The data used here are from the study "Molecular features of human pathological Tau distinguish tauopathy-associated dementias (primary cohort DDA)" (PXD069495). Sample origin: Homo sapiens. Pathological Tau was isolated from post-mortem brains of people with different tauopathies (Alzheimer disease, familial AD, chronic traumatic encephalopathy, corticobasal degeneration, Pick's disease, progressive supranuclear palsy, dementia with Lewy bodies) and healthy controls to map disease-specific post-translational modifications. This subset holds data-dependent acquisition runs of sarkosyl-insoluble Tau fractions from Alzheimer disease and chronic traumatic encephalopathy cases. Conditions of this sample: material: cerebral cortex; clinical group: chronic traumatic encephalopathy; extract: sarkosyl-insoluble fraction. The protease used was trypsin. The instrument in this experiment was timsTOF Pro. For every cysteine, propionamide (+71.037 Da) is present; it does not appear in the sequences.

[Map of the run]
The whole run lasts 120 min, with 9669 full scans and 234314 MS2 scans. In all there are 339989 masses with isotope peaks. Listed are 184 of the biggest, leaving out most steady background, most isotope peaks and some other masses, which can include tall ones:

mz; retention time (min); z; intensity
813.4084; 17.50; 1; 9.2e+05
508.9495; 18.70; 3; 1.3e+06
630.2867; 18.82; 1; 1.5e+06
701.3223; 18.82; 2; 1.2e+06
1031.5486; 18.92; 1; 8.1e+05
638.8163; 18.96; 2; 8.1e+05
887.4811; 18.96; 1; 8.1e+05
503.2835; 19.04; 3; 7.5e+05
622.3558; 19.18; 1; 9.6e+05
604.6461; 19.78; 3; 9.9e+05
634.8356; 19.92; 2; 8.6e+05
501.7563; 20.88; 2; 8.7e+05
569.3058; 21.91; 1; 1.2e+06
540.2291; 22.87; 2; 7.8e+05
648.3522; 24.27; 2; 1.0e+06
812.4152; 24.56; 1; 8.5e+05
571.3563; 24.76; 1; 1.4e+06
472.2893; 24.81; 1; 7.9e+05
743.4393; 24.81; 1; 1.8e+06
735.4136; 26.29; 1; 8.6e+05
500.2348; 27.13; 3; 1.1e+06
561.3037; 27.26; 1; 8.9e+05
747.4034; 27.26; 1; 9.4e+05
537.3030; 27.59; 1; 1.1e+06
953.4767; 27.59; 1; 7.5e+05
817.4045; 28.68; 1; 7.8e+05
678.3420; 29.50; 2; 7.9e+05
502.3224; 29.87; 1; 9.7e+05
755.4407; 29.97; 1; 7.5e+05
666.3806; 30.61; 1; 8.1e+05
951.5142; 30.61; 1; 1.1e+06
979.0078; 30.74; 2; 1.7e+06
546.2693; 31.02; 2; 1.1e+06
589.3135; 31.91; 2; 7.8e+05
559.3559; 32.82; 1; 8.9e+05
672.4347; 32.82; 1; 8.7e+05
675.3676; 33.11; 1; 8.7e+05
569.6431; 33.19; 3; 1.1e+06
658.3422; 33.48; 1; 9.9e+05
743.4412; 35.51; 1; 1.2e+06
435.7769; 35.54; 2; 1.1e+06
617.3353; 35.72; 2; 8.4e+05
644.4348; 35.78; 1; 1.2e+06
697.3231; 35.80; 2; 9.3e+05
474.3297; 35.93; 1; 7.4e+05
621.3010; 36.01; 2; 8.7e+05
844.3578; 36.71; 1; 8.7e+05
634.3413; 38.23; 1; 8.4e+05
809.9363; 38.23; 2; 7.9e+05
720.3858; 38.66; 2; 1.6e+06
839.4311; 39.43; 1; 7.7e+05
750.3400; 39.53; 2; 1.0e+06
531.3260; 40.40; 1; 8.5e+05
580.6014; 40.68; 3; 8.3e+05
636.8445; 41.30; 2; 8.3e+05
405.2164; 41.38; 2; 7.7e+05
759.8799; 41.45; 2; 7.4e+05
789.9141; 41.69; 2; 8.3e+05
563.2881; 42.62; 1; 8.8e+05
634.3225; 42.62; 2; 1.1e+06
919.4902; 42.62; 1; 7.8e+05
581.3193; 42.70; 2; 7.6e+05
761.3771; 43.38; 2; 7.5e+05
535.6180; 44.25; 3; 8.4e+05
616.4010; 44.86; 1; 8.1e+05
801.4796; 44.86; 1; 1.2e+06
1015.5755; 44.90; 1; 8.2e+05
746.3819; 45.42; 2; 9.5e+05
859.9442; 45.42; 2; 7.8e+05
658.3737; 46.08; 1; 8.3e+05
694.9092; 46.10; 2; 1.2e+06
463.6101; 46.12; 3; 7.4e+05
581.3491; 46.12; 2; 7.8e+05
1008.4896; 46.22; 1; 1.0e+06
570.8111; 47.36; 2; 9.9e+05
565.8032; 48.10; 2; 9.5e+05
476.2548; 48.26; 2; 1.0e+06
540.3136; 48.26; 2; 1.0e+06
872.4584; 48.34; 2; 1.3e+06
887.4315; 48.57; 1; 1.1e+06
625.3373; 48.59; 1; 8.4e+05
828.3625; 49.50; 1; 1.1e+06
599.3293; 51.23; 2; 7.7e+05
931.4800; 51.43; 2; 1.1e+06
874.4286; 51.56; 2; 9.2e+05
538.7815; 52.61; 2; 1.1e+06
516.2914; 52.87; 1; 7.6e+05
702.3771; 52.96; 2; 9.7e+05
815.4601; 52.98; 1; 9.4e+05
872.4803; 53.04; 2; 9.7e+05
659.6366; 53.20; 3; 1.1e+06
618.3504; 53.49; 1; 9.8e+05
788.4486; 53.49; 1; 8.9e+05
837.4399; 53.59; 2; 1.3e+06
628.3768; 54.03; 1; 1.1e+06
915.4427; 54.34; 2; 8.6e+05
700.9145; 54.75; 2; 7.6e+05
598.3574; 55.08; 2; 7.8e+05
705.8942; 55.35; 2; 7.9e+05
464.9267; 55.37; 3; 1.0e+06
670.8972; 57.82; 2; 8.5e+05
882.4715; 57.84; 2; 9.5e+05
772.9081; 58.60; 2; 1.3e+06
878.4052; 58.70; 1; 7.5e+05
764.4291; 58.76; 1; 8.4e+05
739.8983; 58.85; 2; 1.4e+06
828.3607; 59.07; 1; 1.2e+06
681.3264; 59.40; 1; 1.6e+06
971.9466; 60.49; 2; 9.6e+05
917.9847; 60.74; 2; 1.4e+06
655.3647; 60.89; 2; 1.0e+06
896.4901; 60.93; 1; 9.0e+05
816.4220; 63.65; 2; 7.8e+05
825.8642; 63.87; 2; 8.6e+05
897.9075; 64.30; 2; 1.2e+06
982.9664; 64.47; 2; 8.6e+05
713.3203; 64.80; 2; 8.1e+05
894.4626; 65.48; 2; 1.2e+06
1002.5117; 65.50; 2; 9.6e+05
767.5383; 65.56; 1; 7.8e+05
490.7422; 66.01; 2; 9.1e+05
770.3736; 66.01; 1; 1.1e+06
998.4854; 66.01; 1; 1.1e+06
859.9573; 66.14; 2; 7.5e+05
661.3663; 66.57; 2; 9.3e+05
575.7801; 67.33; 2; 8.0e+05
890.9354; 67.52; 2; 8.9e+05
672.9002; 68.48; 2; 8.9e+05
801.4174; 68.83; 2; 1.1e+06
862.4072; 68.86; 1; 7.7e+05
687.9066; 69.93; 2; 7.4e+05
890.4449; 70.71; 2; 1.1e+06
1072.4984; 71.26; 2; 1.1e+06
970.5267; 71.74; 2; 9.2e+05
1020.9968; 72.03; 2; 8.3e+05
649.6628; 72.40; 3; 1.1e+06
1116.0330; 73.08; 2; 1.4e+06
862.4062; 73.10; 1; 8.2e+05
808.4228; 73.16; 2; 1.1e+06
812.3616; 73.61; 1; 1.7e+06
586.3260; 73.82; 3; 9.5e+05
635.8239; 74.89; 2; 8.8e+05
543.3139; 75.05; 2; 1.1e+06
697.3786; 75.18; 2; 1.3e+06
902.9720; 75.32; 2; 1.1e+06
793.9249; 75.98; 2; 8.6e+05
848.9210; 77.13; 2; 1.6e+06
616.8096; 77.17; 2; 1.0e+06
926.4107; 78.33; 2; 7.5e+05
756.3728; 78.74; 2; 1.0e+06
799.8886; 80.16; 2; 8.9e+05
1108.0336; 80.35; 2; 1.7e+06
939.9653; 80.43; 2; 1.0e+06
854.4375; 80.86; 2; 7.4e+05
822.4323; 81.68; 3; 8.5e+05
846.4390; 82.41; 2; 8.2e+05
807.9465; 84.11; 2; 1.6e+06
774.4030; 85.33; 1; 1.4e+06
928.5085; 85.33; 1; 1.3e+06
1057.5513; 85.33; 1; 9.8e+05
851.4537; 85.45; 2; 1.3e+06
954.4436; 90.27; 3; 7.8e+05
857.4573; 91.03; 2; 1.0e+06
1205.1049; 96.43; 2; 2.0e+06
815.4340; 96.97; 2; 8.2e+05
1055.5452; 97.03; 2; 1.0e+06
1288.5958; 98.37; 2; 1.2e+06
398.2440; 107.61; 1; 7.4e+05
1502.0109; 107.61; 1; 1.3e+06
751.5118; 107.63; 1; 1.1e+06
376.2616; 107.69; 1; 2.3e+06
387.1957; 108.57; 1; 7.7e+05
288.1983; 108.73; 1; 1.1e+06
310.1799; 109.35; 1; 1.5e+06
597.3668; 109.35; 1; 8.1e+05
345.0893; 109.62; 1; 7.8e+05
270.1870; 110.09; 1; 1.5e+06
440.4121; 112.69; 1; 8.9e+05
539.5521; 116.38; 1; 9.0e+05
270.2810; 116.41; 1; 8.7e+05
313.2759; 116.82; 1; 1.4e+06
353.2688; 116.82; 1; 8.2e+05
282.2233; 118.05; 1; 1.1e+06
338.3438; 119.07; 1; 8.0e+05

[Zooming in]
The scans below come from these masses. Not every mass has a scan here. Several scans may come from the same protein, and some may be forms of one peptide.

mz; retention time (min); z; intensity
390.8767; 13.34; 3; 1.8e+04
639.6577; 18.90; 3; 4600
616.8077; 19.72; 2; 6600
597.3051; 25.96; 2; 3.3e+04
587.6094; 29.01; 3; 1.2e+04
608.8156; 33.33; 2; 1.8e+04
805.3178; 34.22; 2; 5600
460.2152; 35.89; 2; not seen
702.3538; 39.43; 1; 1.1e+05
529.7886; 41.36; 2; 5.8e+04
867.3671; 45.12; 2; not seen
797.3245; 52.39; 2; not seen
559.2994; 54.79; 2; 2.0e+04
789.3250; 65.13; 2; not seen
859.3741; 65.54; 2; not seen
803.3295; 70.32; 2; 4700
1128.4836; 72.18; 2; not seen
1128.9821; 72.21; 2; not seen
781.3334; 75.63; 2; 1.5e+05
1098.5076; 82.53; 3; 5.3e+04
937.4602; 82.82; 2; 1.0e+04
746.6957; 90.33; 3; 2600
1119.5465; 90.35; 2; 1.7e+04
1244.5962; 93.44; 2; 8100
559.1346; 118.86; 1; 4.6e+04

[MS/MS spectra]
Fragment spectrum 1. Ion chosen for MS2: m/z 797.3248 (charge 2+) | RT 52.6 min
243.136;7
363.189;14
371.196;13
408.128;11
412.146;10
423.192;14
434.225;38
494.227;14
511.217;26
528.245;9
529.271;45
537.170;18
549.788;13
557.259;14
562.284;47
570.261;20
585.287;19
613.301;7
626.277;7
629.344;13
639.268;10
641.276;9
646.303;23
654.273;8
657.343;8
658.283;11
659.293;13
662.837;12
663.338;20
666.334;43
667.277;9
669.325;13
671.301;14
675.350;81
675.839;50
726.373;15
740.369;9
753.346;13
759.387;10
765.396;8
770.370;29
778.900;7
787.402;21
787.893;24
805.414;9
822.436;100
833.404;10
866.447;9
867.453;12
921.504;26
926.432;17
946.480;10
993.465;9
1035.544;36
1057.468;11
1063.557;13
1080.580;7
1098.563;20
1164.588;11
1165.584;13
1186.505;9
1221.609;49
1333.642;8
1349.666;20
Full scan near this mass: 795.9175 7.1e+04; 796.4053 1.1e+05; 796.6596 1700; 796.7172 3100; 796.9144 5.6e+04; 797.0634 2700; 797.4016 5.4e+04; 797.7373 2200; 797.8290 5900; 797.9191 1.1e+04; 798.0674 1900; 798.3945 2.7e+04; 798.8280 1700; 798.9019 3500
Best candidate: MEM(+15.99)EMEQVFEM(+15.99)K
Certainty: 0.85
Other contenders: none found
Ion assignments: [(570.26, "y4"), (537.17, "b4"), (926.43, "y7"), (423.19, "y3"), (669.33, "y5"), (1057.47, "y8"), (658.28, "y10-18^2"), (408.13, "b3"), (1186.51, "y9"), (667.28, "y10^2")]
Further peaks fit a co-eluting peptide: LEQGENVFLQATDK/2 at m/z 796.41, with b2 243.14, y3 363.19, b3 371.20, y4 434.23, b5 557.26, y5 562.28, b6 671.30, b7 770.37, y7 822.44, y8 921.50, y9 1035.54, y10 1164.59, y11 1221.61, y12 1349.67

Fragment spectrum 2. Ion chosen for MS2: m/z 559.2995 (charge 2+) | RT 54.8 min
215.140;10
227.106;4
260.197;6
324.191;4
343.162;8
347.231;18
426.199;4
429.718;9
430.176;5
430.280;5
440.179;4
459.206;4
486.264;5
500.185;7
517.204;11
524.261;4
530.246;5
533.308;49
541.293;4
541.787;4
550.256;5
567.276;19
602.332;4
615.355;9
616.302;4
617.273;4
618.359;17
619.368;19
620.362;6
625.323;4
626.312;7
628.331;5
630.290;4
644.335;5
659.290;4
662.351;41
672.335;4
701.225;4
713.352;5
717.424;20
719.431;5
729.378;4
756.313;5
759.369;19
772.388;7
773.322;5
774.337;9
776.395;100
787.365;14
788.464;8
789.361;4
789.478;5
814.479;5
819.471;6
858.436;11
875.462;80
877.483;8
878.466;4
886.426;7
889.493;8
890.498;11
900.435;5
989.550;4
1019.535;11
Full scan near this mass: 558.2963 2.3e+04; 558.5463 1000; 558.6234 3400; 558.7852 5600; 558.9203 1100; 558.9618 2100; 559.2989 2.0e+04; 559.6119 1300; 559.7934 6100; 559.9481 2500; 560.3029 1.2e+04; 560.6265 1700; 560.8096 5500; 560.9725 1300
Best candidate: ELVNEWSLK
Certainty: 0.99
Other contenders: none found
Ion assignments: [(776.40, "y6"), (875.46, "y7"), (533.31, "y4"), (662.35, "y5"), (567.28, "b5-18"), (759.37, "y6-17"), (347.23, "y3"), (517.20, "internal-NEWS"), (858.44, "y7-17"), (215.14, "a2"), (429.72, "y7-17^2"), (343.16, "internal-VNE"), (260.20, "y2"), (644.34, "y5-18"), (486.26, "y8-17^2"), (324.19, "b3-18")]
Further peaks fit a co-eluting peptide: TVEEAENIAVTSGVVR/3 at m/z 558.63, with y4 430.28, b4 459.21, b5 530.25, y6 618.36, b6 659.29, y7 717.42, y8 788.46

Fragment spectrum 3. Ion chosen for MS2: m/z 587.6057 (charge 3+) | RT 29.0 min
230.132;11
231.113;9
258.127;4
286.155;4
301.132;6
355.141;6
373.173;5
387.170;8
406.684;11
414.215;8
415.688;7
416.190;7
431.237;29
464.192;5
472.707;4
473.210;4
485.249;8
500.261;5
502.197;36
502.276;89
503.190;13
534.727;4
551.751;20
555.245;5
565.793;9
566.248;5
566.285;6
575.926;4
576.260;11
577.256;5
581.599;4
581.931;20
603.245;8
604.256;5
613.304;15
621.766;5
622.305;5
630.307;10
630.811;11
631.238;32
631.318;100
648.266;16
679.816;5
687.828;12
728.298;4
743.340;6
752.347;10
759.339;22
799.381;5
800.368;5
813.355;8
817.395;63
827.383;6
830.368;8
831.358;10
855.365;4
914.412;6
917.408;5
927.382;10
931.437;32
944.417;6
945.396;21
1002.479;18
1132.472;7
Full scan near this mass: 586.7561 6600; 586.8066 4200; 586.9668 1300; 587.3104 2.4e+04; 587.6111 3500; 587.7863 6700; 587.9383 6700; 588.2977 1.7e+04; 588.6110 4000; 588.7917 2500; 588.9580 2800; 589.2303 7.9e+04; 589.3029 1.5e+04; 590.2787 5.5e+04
Best candidate: QFE(-18.01)DEKANWEAQQR
Certainty: 0.75
Other contenders: QFED(-18.01)EKANWEAQQR (0.10)
Localization is not certain.
Ion assignments (first sequence): [(631.32, "y5"), (502.28, "y4"), (817.40, "y6"), (502.20, "b4"), (631.24, "b5"), (931.44, "y7"), (431.24, "y3"), (759.34, "b6"), (581.93, "precursor-17^3"), (1002.48, "y8"), (613.30, "y5-18"), (687.83, "y11^2"), (406.68, "b7-18^2"), (630.81, "y10^2 iso1"), (630.31, "y10^2"), (927.38, "b8-17"), (565.79, "y9^2"), (485.25, "y4-17"), (414.22, "y3-17"), (603.25, "a5"), (813.36, "b7-17"), (830.37, "b7"), (387.17, "b3"), (416.19, "b7^2 iso1"), (415.69, "b7^2"), (914.41, "y7-17"), (743.34, "y12^2"), (301.13, "internal-NW"), (944.42, "b8"), (800.37, "y6-17"), (799.38, "y6-18"), (373.17, "internal-DEK"), (500.26, "internal-KANW"), (621.77, "b10-17^2"), (464.19, "b8-17^2"), (473.21, "b8^2 iso1"), (581.60, "precursor-18^3"), (286.16, "y2-17"), (472.71, "b8^2"), (258.13, "b2-18")]

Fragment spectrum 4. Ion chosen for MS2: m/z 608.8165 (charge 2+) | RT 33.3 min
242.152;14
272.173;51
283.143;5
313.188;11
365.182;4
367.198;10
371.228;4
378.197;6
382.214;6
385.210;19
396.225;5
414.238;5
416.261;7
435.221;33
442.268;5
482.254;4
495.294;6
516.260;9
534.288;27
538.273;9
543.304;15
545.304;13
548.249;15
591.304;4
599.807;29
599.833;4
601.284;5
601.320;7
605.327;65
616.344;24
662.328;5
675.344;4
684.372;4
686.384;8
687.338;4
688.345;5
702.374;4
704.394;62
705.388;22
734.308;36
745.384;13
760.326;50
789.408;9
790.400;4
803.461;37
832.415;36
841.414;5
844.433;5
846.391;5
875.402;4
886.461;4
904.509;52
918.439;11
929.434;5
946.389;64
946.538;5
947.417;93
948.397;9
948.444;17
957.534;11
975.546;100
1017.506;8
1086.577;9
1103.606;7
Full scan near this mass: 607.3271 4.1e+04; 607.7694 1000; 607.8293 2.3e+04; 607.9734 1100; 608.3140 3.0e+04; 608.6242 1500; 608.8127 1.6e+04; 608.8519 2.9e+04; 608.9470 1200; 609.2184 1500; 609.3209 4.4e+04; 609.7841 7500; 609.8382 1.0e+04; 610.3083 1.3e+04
Best candidate: (+27.99)-LKDSEAELQR
Certainty: 0.35
Other contenders: none found
Ion assignments: [(832.42, "y7"), (599.81, "precursor-18^2"), (616.34, "y5"), (385.21, "b3"), (545.30, "y4"), (745.38, "y6"), (367.20, "b3-18"), (538.27, "y9^2"), (416.26, "y3"), (929.43, "y8-18"), (601.28, "b5")]

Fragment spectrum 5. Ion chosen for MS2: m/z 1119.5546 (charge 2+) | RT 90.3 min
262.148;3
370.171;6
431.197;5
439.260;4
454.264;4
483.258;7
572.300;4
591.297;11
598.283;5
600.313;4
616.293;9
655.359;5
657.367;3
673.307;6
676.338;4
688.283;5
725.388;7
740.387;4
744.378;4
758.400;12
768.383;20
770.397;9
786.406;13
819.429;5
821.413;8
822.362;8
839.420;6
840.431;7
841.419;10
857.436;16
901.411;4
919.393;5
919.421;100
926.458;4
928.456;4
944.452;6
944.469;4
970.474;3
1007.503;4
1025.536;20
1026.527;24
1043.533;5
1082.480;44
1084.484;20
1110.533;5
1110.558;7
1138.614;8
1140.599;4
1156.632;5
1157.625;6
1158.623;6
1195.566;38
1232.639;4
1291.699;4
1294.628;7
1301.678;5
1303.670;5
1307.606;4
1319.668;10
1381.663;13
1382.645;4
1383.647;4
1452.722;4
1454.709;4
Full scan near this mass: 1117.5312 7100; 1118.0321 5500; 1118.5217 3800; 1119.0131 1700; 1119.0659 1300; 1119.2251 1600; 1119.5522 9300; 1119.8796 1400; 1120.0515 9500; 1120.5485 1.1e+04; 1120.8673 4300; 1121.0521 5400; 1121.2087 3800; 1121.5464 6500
Best candidate: SVNSLDGLASVLYPGCDTLDK
Certainty: 0.99
Other contenders: none found
Ion assignments: [(919.42, "y8"), (1082.48, "y9"), (1195.57, "y10"), (1026.53, "b11-17"), (1025.54, "b11-18"), (768.38, "b8-18"), (857.44, "b9"), (786.41, "b8"), (1381.66, "y12"), (758.40, "a8"), (591.30, "y5"), (1319.67, "b13"), (616.29, "b6"), (822.36, "y7"), (1138.61, "b12-18"), (1110.56, "precursor-18^2"), (1294.63, "y11"), (483.26, "b5-18"), (1158.62, "b12 iso2"), (839.42, "b9-18"), (673.31, "b7"), (1157.63, "b12 iso1"), (370.17, "b4-18"), (1301.68, "b13-18"), (1156.63, "b12"), (1043.53, "b11"), (598.28, "y10^2"), (926.46, "b10-18"), (901.41, "y8-18"), (1452.72, "y13"), (944.47, "b10")]

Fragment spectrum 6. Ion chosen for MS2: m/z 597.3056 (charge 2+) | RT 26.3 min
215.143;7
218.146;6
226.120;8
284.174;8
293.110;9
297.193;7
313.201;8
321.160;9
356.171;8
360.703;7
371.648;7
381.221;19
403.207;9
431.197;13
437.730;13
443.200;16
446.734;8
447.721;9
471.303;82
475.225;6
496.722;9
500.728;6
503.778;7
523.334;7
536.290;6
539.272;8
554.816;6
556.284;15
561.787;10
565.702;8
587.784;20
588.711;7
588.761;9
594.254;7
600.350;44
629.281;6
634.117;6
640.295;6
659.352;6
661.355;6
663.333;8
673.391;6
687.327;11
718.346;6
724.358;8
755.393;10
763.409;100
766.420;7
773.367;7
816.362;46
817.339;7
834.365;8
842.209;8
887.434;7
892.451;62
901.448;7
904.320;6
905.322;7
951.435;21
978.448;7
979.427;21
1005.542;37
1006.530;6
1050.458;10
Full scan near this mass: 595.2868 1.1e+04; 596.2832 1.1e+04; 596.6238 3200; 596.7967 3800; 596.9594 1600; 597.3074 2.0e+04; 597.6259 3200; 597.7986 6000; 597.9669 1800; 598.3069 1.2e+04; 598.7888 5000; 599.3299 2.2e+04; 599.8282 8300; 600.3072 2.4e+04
Best candidate: GMLEYEPAKR
Certainty: 0.99
Other contenders: none found
Ion assignments: [(763.41, "y6"), (471.30, "y4"), (892.45, "y7"), (600.35, "y5"), (1005.54, "y8"), (431.20, "b4"), (437.73, "y7-18^2"), (446.73, "y7^2"), (594.25, "b5"), (297.19, "internal-PAK")]

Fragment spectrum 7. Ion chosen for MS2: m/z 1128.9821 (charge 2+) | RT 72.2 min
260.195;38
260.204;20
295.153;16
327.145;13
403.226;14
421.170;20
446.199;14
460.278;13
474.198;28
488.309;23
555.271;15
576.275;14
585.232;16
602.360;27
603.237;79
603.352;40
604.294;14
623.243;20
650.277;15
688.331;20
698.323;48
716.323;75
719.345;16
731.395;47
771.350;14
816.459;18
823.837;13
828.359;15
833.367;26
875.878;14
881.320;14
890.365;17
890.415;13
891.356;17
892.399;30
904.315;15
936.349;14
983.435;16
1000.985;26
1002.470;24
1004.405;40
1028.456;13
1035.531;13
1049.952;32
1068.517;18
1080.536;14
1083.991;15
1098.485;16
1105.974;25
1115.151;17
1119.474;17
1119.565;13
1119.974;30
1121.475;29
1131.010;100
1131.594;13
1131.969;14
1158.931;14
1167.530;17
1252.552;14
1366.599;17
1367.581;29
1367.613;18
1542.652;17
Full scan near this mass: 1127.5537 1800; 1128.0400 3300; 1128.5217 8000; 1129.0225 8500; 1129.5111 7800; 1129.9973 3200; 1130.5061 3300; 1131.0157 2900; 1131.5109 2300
Best candidate: GTWEELCN(+0.98)SCEMENEVLK
Certainty: 0.75
Other contenders: GTWEELCNSCEMENEVLK picked at isotope +1 (0.25)
Deamidation and a 13C precursor both add about 1 Da.
Ion assignments (first sequence): [(603.24, "b5"), (716.32, "b6"), (698.32, "b6-18"), (731.40, "y6"), (260.20, "y2"), (1049.95, "y16^2"), (1119.97, "precursor-18^2"), (1367.58, "y11"), (474.20, "b4"), (602.36, "y5"), (488.31, "y4"), (688.33, "a6"), (890.37, "b7"), (585.23, "b5-18"), (1252.55, "y10"), (446.20, "a4"), (327.15, "b3-18")]

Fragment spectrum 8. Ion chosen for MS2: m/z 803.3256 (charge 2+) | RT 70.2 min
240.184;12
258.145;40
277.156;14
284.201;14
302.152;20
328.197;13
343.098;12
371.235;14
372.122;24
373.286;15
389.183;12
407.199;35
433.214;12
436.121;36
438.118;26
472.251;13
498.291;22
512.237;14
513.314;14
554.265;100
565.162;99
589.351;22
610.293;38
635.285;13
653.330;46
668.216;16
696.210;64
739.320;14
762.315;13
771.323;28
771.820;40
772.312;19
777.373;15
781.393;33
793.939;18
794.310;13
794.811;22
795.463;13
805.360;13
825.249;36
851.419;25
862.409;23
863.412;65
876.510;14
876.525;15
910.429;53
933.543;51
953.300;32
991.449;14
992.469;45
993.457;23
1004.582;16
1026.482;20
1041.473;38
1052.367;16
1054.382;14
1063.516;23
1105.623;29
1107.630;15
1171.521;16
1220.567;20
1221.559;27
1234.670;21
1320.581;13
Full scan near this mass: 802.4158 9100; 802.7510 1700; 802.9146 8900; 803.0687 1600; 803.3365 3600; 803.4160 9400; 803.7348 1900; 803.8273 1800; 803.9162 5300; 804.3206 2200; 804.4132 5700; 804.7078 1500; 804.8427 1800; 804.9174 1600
Best candidate: (+27.99)-MEM(+15.99)EMEQVFEMK
Certainty: 0.80
Other contenders: (+27.99)-M(+15.99)EMEMEQVFEMK (0.10)
Localization is not certain.
Ion assignments (first sequence): [(554.27, "y4"), (565.16, "b4"), (696.21, "b5"), (910.43, "y7"), (653.33, "y5"), (771.82, "precursor-64^2 iso1"), (1041.47, "y8"), (436.12, "b3"), (825.25, "b6"), (407.20, "y3"), (781.39, "y6"), (953.30, "b7"), (771.32, "precursor-64^2"), (372.12, "b3-64"), (794.81, "precursor-17^2"), (1052.37, "b8"), (512.24, "y8-18^2"), (794.31, "precursor-18^2"), (389.18, "y3-18")]

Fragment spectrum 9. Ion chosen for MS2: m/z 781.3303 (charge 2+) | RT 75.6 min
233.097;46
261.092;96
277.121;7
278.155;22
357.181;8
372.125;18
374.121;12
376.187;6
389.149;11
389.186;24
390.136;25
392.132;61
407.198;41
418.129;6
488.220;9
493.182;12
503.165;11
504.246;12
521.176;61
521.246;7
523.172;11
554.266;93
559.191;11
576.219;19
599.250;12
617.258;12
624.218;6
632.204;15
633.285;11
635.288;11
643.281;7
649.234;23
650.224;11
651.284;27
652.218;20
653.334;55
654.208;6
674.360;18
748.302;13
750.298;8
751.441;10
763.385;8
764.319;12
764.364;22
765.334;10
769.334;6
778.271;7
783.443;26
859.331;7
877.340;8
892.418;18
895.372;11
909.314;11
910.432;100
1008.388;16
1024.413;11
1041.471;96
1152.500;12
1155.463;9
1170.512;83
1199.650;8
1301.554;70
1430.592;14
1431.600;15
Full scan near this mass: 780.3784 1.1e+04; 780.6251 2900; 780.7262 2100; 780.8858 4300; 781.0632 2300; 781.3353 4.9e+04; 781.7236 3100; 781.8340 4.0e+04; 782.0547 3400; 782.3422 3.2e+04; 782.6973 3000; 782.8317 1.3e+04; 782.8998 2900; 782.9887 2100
Best candidate: MEMEMEQVFEMK
Certainty: 0.99
Other contenders: none found
Ion assignments: [(910.43, "y7"), (1041.47, "y8"), (261.09, "b2"), (554.27, "y4"), (1170.51, "y9"), (1301.55, "y10"), (521.18, "b4"), (392.13, "b3"), (653.33, "y5"), (233.10, "a2"), (407.20, "y3"), (651.28, "y10^2"), (390.14, "internal-EME"), (389.19, "y3-18"), (764.36, "y6-17"), (278.16, "y2"), (652.22, "b5"), (892.42, "y7-18"), (372.13, "internal-EME-18"), (1008.39, "b8"), (1431.60, "y11 iso1"), (1430.59, "y11"), (1152.50, "y9-18"), (493.18, "a4"), (504.25, "internal-EQVF"), (374.12, "b3-18"), (389.15, "internal-MEQ"), (503.17, "b4-18"), (909.31, "b7"), (1155.46, "b9"), (488.22, "internal-MEQV"), (357.18, "internal-EQV"), (763.39, "y6-18"), (277.12, "internal-FE"), (521.25, "y8^2"), (624.22, "a5"), (376.19, "internal-VFE")]

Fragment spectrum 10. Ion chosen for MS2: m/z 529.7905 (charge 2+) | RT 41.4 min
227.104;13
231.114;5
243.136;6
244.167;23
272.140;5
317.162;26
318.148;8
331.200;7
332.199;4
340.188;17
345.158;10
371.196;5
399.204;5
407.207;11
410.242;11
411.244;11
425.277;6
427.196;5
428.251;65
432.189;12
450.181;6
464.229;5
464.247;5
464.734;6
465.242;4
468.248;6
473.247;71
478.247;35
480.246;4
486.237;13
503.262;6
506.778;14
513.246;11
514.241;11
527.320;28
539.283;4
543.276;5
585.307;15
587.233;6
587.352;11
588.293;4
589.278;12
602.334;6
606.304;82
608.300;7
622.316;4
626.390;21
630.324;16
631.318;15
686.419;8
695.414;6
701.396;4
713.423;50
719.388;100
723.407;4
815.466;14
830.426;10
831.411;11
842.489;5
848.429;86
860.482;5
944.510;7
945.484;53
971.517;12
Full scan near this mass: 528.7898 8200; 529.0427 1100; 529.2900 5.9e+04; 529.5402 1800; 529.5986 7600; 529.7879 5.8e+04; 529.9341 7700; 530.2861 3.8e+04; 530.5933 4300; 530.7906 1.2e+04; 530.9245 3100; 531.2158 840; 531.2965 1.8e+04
Best candidate: IPEIQATMR
Certainty: 0.99
Other contenders: none found
Ion assignments: [(719.39, "y6"), (848.43, "y7"), (606.30, "y5"), (473.25, "y8^2"), (945.48, "y8"), (478.25, "y4"), (340.19, "b3"), (227.10, "internal-PE"), (589.28, "y5-17"), (432.19, "internal-QATM"), (831.41, "y7-17"), (407.21, "y3"), (830.43, "y7-18"), (464.73, "y8-17^2"), (243.14, "internal-EI"), (468.25, "internal-PEIQ"), (464.25, "y8-18^2"), (231.11, "y4-17^2"), (371.20, "internal-EIQ"), (539.28, "internal-PEIQA"), (588.29, "y5-18")]

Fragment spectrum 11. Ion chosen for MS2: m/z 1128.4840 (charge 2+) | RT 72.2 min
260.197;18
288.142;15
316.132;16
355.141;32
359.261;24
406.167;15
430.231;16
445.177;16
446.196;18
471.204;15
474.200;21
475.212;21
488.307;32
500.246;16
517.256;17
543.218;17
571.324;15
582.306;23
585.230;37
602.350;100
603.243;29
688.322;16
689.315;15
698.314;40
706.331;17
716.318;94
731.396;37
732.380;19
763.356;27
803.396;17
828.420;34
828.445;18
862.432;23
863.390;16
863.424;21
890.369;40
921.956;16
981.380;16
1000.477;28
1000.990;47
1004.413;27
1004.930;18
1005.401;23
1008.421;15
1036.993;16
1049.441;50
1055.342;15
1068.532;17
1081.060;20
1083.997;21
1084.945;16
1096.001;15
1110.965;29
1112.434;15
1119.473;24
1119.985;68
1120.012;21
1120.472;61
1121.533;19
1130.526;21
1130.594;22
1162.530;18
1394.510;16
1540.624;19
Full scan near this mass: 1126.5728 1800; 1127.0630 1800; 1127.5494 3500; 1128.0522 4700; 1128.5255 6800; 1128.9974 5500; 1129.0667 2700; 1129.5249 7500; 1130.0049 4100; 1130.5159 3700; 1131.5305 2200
Best candidate: GTWEELCNSCEMENEVLK
Certainty: 0.99
Other contenders: none found
Ion assignments: [(602.35, "y5"), (716.32, "b6"), (1119.99, "precursor-17^2"), (1049.44, "y16^2"), (698.31, "b6-18"), (890.37, "b7"), (585.23, "b5-18"), (731.40, "y6"), (488.31, "y4"), (603.24, "b5"), (1004.41, "b8"), (359.26, "y3"), (1119.47, "precursor-18^2"), (862.43, "y7"), (474.20, "b4"), (1540.62, "y12"), (260.20, "y2"), (1394.51, "b11")]

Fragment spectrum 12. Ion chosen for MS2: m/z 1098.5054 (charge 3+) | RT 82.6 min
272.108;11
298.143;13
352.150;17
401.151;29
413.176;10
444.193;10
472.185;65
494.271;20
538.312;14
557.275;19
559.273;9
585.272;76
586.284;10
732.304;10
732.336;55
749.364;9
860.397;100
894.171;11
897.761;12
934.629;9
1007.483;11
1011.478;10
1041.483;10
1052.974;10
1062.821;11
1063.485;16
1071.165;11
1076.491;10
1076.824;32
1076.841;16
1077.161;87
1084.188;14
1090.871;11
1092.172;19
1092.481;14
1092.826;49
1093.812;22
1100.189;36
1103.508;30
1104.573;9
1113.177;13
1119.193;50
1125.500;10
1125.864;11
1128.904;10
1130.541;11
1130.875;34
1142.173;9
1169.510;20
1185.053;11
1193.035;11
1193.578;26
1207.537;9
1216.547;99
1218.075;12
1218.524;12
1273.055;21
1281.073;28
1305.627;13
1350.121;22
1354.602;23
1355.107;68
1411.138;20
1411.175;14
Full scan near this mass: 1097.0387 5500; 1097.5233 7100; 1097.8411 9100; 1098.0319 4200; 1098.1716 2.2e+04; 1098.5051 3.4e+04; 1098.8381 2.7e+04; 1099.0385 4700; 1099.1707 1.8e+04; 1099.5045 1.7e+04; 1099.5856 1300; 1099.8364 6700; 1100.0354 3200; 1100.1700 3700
Best candidate: no peptide assigned

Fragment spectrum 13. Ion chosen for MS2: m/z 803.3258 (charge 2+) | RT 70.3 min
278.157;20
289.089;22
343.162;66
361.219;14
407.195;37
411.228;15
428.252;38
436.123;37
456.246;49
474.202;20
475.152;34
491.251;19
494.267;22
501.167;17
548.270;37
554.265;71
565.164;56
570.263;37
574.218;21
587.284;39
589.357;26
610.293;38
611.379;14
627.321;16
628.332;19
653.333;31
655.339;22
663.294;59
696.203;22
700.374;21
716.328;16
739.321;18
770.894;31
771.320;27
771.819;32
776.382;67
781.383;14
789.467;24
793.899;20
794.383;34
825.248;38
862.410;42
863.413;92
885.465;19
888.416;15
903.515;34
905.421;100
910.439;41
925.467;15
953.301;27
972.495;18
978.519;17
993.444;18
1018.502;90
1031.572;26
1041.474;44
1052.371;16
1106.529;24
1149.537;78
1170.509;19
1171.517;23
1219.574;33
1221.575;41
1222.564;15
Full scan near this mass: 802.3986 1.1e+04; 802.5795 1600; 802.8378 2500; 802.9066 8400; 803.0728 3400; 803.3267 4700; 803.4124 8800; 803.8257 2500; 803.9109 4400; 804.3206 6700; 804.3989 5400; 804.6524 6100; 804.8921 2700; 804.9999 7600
Relative to scan 9, this peptide measures about 43.99 Da heavier. Shared peaks include that scan's y2, y3, y4, y5, y7, y8 and y9. Shifted by that mass: that scan's b3 to 436.12, b4 to 565.16, b5 to 696.20, b7 to 953.30, b8 to 1052.37.
Best candidate: (+27.99)-MEM(+15.99)EMEQVFEMK
Certainty: 0.85
Other contenders: none found
Ion assignments: [(554.27, "y4"), (565.16, "b4"), (1041.47, "y8"), (910.44, "y7"), (825.25, "b6"), (436.12, "b3"), (407.20, "y3"), (771.82, "precursor-64^2 iso1"), (653.33, "y5"), (953.30, "b7"), (771.32, "precursor-64^2"), (1171.52, "y9 iso1"), (289.09, "b2"), (696.20, "b5"), (278.16, "y2"), (1170.51, "y9"), (501.17, "b4-64"), (1052.37, "b8"), (781.38, "y6")]

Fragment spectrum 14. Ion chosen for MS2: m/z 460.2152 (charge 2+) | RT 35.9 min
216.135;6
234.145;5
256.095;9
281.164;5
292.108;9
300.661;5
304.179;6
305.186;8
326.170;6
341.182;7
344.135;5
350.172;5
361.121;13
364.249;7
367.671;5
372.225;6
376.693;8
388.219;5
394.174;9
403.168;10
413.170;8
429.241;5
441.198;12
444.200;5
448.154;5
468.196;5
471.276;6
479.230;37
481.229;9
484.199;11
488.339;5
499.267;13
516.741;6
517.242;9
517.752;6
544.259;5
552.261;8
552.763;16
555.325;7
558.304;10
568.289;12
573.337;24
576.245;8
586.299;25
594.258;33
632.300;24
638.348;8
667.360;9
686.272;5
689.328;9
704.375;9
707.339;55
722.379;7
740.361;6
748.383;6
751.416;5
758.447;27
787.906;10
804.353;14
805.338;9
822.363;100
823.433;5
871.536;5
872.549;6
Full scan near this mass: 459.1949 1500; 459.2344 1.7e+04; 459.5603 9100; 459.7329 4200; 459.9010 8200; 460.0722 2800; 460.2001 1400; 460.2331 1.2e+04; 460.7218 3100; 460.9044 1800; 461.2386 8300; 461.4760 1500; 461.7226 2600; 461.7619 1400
Best candidate: PDLDCASK
Certainty: 0.99
Other contenders: none found
Ion assignments: [(822.36, "y7"), (707.34, "y6"), (479.23, "y4"), (594.26, "y5"), (804.35, "y7-18"), (441.20, "b4"), (403.17, "y7-17^2"), (805.34, "y7-17"), (689.33, "y6-18"), (305.19, "y3"), (576.25, "y5-18"), (326.17, "b3"), (216.14, "y2-18"), (234.15, "y2"), (686.27, "b6")]

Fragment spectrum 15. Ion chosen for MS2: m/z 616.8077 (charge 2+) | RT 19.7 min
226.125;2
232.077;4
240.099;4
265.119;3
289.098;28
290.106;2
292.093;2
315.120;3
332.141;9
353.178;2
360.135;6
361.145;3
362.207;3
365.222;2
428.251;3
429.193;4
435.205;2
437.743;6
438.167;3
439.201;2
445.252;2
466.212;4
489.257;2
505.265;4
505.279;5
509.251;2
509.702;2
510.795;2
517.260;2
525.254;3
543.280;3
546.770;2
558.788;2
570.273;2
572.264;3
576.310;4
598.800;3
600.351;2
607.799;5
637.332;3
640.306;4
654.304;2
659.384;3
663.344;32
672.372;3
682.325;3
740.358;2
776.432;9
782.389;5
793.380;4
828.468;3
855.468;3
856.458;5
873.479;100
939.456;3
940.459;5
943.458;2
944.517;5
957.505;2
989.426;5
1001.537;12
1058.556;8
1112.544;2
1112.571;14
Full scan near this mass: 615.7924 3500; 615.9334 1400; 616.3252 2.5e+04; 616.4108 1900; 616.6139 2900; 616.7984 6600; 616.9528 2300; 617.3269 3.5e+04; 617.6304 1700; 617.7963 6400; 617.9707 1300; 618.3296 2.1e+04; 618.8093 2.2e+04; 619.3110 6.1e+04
Best candidate: CGGAPLSATTQR
Certainty: 0.99
Other contenders: none found
Ion assignments: [(873.48, "y8"), (663.34, "y6"), (289.10, "b3"), (1001.54, "y10"), (332.14, "a4"), (776.43, "y7"), (1058.56, "y11"), (360.14, "b4"), (944.52, "y9"), (856.46, "y8-17"), (505.28, "y4"), (607.80, "precursor-18^2"), (576.31, "y5"), (232.08, "b2"), (855.47, "y8-18"), (570.27, "b6")]

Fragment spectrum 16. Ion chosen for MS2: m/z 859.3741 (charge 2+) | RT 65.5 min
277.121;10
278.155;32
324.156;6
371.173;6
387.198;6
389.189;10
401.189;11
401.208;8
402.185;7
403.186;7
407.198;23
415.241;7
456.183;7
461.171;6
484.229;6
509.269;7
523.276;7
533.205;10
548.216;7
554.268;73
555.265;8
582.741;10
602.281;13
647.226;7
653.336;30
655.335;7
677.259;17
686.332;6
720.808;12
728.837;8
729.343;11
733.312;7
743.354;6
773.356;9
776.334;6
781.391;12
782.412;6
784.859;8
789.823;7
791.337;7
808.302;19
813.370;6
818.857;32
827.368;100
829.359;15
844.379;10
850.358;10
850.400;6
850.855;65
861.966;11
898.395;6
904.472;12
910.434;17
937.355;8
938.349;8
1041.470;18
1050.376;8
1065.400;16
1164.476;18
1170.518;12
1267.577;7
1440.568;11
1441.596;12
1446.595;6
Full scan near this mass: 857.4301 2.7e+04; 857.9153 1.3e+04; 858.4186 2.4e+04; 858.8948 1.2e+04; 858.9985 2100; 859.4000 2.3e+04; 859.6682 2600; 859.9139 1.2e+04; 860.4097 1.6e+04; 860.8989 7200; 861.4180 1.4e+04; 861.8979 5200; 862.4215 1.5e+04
Best candidate: no confident match

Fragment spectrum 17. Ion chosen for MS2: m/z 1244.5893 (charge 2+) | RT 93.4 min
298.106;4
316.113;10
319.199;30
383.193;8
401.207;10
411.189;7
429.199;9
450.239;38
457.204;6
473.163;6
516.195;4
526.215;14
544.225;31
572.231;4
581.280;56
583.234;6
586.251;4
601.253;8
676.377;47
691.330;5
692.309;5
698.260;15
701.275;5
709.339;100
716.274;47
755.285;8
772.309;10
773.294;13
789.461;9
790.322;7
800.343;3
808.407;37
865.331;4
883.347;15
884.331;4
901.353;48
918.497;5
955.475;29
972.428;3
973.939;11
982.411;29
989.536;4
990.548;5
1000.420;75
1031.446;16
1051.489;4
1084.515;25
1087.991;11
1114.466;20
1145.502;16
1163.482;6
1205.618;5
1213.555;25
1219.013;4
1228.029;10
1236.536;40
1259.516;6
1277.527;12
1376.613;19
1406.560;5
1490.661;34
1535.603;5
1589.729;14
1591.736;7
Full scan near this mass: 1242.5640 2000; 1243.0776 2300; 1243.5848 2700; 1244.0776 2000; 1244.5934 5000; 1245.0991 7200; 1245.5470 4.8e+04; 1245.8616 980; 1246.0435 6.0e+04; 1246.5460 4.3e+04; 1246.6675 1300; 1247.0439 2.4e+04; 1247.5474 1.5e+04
Best candidate: LSYASAESLETMSEAELPLGFSR
Certainty: 0.90
Other contenders: none found
Ion assignments: [(676.38, "y6"), (789.46, "y7"), (1205.62, "y11"), (918.50, "y8"), (1051.49, "b10"), (989.54, "y9")]

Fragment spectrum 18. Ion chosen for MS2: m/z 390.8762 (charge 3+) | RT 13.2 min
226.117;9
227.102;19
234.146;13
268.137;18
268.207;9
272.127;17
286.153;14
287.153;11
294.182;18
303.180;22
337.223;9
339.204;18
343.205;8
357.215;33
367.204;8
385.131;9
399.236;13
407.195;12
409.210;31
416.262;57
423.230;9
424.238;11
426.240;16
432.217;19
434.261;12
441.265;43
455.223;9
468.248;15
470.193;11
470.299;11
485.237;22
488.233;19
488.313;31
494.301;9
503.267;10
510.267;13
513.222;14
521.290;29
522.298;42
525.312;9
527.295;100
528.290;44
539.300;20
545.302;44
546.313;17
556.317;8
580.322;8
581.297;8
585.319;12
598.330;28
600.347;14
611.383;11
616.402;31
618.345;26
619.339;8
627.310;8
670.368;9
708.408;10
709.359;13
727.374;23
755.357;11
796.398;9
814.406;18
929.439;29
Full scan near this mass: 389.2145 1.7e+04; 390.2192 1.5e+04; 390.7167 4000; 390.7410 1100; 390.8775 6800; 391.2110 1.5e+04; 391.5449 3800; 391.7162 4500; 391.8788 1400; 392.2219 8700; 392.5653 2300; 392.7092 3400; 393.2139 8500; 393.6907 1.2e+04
Best candidate: LKDSEAE(-18.01)LQR
Certainty: 0.85
Other contenders: none found
Ion assignments: [(527.30, "y4"), (416.26, "y3"), (357.22, "b3"), (929.44, "y8"), (598.33, "y5"), (727.37, "y6"), (303.18, "y2"), (814.41, "y7"), (339.20, "b3-18"), (426.24, "b4-18"), (286.15, "y2-17"), (709.36, "y6-18"), (510.27, "y4-17"), (399.24, "y3-17"), (755.36, "b7"), (796.40, "y7-18"), (580.32, "y5-18")]

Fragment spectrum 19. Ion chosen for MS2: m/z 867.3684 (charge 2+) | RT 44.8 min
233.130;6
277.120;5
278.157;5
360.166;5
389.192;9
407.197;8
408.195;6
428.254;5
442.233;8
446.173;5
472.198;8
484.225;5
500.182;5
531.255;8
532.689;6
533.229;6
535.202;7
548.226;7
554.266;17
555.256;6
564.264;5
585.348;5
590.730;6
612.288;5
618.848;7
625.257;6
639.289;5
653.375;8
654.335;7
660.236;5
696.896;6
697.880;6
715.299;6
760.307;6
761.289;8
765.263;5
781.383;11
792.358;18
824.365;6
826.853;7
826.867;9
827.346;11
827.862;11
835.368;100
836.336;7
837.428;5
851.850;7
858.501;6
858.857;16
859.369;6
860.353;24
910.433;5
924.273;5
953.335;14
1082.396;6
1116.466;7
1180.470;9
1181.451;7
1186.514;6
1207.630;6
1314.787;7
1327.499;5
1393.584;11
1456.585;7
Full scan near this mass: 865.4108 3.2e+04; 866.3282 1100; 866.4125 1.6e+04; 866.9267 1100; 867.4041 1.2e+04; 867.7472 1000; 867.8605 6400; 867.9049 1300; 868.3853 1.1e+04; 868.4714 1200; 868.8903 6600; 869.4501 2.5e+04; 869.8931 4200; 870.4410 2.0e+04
Best candidate: (+27.99)-KMEMEM(+15.99)EQVFEMK
Certainty: 0.45
Other contenders: none found
Ion assignments: [(835.37, "precursor-64^2"), (554.27, "y4"), (858.86, "precursor-17^2"), (953.34, "b7"), (781.38, "y6"), (1180.47, "b9"), (389.19, "a3"), (407.20, "y3"), (548.23, "b4"), (1116.47, "b9-64"), (1456.59, "b11"), (1186.51, "y9"), (715.30, "y11-17^2"), (760.31, "b6-64"), (590.73, "b9^2"), (532.69, "b8-17^2"), (278.16, "y2"), (910.43, "y7"), (660.24, "b5-17")]

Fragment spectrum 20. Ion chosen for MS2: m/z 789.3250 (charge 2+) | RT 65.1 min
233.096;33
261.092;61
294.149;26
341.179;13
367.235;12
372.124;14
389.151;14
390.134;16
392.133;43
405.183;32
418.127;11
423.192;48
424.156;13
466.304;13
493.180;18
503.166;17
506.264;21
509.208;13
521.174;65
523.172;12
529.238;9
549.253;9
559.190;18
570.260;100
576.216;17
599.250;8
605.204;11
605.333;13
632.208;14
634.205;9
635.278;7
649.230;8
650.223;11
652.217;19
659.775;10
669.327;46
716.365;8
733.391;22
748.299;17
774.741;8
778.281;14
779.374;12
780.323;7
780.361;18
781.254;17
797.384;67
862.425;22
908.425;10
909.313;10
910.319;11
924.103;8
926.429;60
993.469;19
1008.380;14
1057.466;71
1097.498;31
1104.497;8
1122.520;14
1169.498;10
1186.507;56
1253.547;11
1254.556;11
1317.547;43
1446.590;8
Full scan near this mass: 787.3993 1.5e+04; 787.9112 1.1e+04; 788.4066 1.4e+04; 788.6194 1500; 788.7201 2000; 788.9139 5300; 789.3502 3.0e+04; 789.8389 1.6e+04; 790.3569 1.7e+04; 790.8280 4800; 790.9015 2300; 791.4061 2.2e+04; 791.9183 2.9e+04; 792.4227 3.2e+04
Relative to scan 1, the neutral mass is about 16.00 Da lighter. Shared peaks include that scan's y3, y4, y5, y7, y8 and y9. Moved by the same mass: scan 1's b3 to 392.13, b4 to 521.17.
Best candidate: MEMEMEQVFEM(+15.99)K
Certainty: 0.99
Other contenders: none found
Ion assignments: [(570.26, "y4"), (1057.47, "y8"), (797.38, "y6"), (521.17, "b4"), (261.09, "b2"), (926.43, "y7"), (1186.51, "y9"), (423.19, "y3"), (669.33, "y5"), (392.13, "b3"), (1317.55, "y10"), (233.10, "a2"), (405.18, "y3-18"), (294.15, "y2"), (862.43, "y7-64"), (733.39, "y6-64"), (506.26, "y4-64"), (652.22, "b5"), (993.47, "y8-64"), (780.36, "y6-17"), (493.18, "a4"), (781.25, "b6"), (503.17, "b4-18"), (390.13, "internal-EME"), (372.12, "internal-EME-18"), (1122.52, "y9-64"), (1008.38, "b8"), (389.15, "internal-MEQ"), (605.33, "y5-64"), (424.16, "internal-FEM(+15.99)"), (779.37, "y6-18"), (1254.56, "y10-64 iso1"), (1253.55, "y10-64"), (910.32, "b7 iso1"), (909.31, "b7"), (1169.50, "y9-17"), (908.43, "y7-18"), (634.21, "b5-18"), (529.24, "y8^2"), (1446.59, "y11"), (780.32, "precursor-18^2")]

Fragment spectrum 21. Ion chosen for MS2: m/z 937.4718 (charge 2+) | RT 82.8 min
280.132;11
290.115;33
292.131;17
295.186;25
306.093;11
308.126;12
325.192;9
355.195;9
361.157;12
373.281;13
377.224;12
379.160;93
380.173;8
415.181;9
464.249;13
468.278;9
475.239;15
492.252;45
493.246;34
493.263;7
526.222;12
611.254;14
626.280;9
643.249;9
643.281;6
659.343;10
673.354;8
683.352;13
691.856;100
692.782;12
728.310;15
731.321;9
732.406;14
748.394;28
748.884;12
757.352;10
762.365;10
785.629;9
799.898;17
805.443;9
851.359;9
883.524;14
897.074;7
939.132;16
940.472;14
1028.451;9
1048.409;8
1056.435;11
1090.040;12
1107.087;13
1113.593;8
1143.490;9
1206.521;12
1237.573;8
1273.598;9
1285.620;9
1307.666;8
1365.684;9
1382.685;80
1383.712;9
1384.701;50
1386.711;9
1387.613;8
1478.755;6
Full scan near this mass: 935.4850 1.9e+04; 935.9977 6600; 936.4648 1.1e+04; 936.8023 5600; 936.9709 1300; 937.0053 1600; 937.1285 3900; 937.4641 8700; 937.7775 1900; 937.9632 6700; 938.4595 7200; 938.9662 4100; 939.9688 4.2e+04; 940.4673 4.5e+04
Best candidate: GSYAIPGDCGPPLSDLLK
Certainty: 0.90
Other contenders: none found
Ion assignments: [(691.86, "y13^2"), (379.16, "b4"), (1382.69, "y13"), (492.25, "b5"), (290.12, "b3-18"), (748.39, "y14^2"), (683.35, "y13-17^2"), (373.28, "y3"), (464.25, "a5"), (308.13, "b3"), (361.16, "b4-18"), (280.13, "a3"), (1365.68, "y13-17"), (1113.59, "y10"), (1478.76, "y14-17")]

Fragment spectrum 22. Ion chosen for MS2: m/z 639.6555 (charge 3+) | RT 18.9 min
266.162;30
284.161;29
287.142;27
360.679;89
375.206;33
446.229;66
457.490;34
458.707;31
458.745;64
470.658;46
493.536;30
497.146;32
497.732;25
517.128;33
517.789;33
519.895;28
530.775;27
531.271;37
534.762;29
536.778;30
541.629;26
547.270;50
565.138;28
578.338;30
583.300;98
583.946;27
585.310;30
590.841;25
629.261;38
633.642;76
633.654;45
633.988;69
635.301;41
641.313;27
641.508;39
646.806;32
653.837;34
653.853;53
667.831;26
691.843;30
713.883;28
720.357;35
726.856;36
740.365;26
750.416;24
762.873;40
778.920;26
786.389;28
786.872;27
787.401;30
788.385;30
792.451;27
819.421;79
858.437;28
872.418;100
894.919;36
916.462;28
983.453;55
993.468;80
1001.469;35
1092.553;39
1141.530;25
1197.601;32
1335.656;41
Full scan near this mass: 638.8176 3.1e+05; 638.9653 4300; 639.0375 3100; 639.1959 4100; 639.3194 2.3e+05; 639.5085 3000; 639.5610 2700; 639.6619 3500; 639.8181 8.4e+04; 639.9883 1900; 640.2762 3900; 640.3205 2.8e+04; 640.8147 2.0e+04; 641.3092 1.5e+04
Best candidate: AGGRPPSYAGSPVHHAAER
Certainty: 0.99
Other contenders: none found
Ion assignments: [(583.30, "y5"), (360.68, "y6^2"), (819.42, "y7"), (633.99, "precursor-17^3"), (446.23, "y4"), (458.75, "y8^2"), (983.45, "b11-18"), (633.65, "precursor-18^3"), (762.87, "b16-18^2"), (720.36, "y6"), (1001.47, "b11"), (375.21, "y3"), (1197.60, "b13"), (788.39, "y15^2"), (284.16, "internal-SPV"), (786.39, "b8"), (916.46, "y8"), (530.78, "y10^2"), (667.83, "b14^2")]

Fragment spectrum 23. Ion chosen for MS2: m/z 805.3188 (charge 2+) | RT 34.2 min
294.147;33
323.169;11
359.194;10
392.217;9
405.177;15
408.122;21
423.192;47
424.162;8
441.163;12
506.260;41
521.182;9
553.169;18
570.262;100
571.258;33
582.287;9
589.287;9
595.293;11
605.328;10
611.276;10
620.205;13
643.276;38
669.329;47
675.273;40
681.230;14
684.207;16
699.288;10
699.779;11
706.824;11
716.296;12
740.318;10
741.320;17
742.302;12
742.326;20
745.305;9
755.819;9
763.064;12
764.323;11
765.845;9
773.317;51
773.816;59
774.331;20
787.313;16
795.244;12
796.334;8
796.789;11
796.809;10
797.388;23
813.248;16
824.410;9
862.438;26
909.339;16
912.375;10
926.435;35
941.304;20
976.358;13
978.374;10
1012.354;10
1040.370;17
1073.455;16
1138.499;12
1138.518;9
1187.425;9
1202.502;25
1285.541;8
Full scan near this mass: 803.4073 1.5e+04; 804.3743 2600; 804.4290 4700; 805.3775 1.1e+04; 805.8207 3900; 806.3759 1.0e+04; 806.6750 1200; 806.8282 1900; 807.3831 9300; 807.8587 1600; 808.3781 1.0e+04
Against scan 1, the neutral mass is about 15.99 Da heavier. The peaks in common include scan 1's y3, y4, y5 and y7. Moved by the same mass, divided by the ion's charge: scan 1's b4 to 553.17, y10^2 to 675.27.
Best candidate: MEM(+31.99)EMEQVFEM(+15.99)K
Certainty: 0.65
Other contenders: MEMEM(+31.99)EQVFEM(+15.99)K (0.20)
Localization is not certain.
Ion assignments (first sequence): [(570.26, "y4"), (773.82, "precursor-64^2 iso1"), (773.32, "precursor-64^2"), (669.33, "y5"), (423.19, "y3"), (506.26, "y4-64"), (675.27, "y10^2"), (643.28, "y10-64^2"), (926.44, "y7"), (294.15, "y2"), (862.44, "y7-64"), (797.39, "y6"), (941.30, "b7"), (553.17, "b4"), (1040.37, "b8"), (684.21, "b5"), (813.25, "b6"), (405.18, "y3-18"), (795.24, "b6-18"), (359.19, "y3-64"), (796.81, "precursor-17^2"), (605.33, "y5-64"), (1187.43, "b9"), (1285.54, "y10-64")]

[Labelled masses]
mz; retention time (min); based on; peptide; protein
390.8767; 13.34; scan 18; LKDSEAE(-18.01)LQR; SEPTIN7
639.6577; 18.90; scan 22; AGGRPPSYAGSPVHHAAER; SRCIN1
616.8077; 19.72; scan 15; CGGAPLSATTQR; ACSL3
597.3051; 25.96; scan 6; GMLEYEPAKR; STK11
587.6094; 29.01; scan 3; QFE(-18.01)DEKANWEAQQR (site uncertain); SEPTIN7
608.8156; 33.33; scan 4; (+27.99)-LKDSEAELQR (only a guess); SEPTIN7, if the peptide is right
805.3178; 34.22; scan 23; MEM(+31.99)EMEQVFEM(+15.99)K (site uncertain); SEPTIN7
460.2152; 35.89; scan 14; PDLDCASK; SRCIN1
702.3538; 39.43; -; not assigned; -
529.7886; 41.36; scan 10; IPEIQATMR; CHMP3
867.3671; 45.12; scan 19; (+27.99)-KMEMEM(+15.99)EQVFEMK (only a guess); SEPTIN7, if the peptide is right
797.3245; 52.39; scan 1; MEM(+15.99)EMEQVFEM(+15.99)K; SEPTIN7
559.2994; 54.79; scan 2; ELVNEWSLK; CHMP3
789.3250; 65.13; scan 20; MEMEMEQVFEM(+15.99)K; SEPTIN7
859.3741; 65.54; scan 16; not assigned; -
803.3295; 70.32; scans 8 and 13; (+27.99)-MEM(+15.99)EMEQVFEMK; SEPTIN7
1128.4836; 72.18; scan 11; GTWEELCNSCEMENEVLK; ACSL3
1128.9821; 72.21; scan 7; GTWEELCN(+0.98)SCEMENEVLK (uncertain); ACSL3
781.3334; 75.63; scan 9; MEMEMEQVFEMK; SEPTIN7
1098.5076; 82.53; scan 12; not assigned; -
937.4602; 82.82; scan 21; GSYAIPGDCGPPLSDLLK; STK11
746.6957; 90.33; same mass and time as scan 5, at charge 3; SVNSLDGLASVLYPGCDTLDK; ACSL3
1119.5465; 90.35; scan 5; SVNSLDGLASVLYPGCDTLDK; ACSL3
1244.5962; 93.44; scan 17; LSYASAESLETMSEAELPLGFSR; SRCIN1
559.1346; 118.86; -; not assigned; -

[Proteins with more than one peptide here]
- Scans 1, 3, 8, 9, 13, 18, 20 and 23: 3 peptides of Septin-7 (SEPTIN7, Q16181). These scans cover residues 353-364, 372-381 and 403-416 of its 437 residues. Scans 4 and 19 may belong here too.
- Scans 2 and 10: 2 peptides of Charged multivesicular body protein 3 (CHMP3, Q9Y3E7). These scans cover residues 14-22 and 120-128 of its 222 residues.
- Scans 5, 7, 11 and 15: 3 peptides of Fatty acid CoA ligase Acsl3 (ACSL3, O95573). These scans cover residues 70-90, 450-461 and 643-660 of its 720 residues.
- Scans 6 and 21: 2 peptides of Serine/threonine-protein kinase STK11 (STK11, Q15831). These scans cover residues 270-297 of its 433 residues.
- Scans 14, 17 and 22: 3 peptides of SRC kinase signaling inhibitor 1 (SRCIN1, Q9C0H9). These scans cover residues 136-158, 333-351 and 946-953 of its 1183 residues.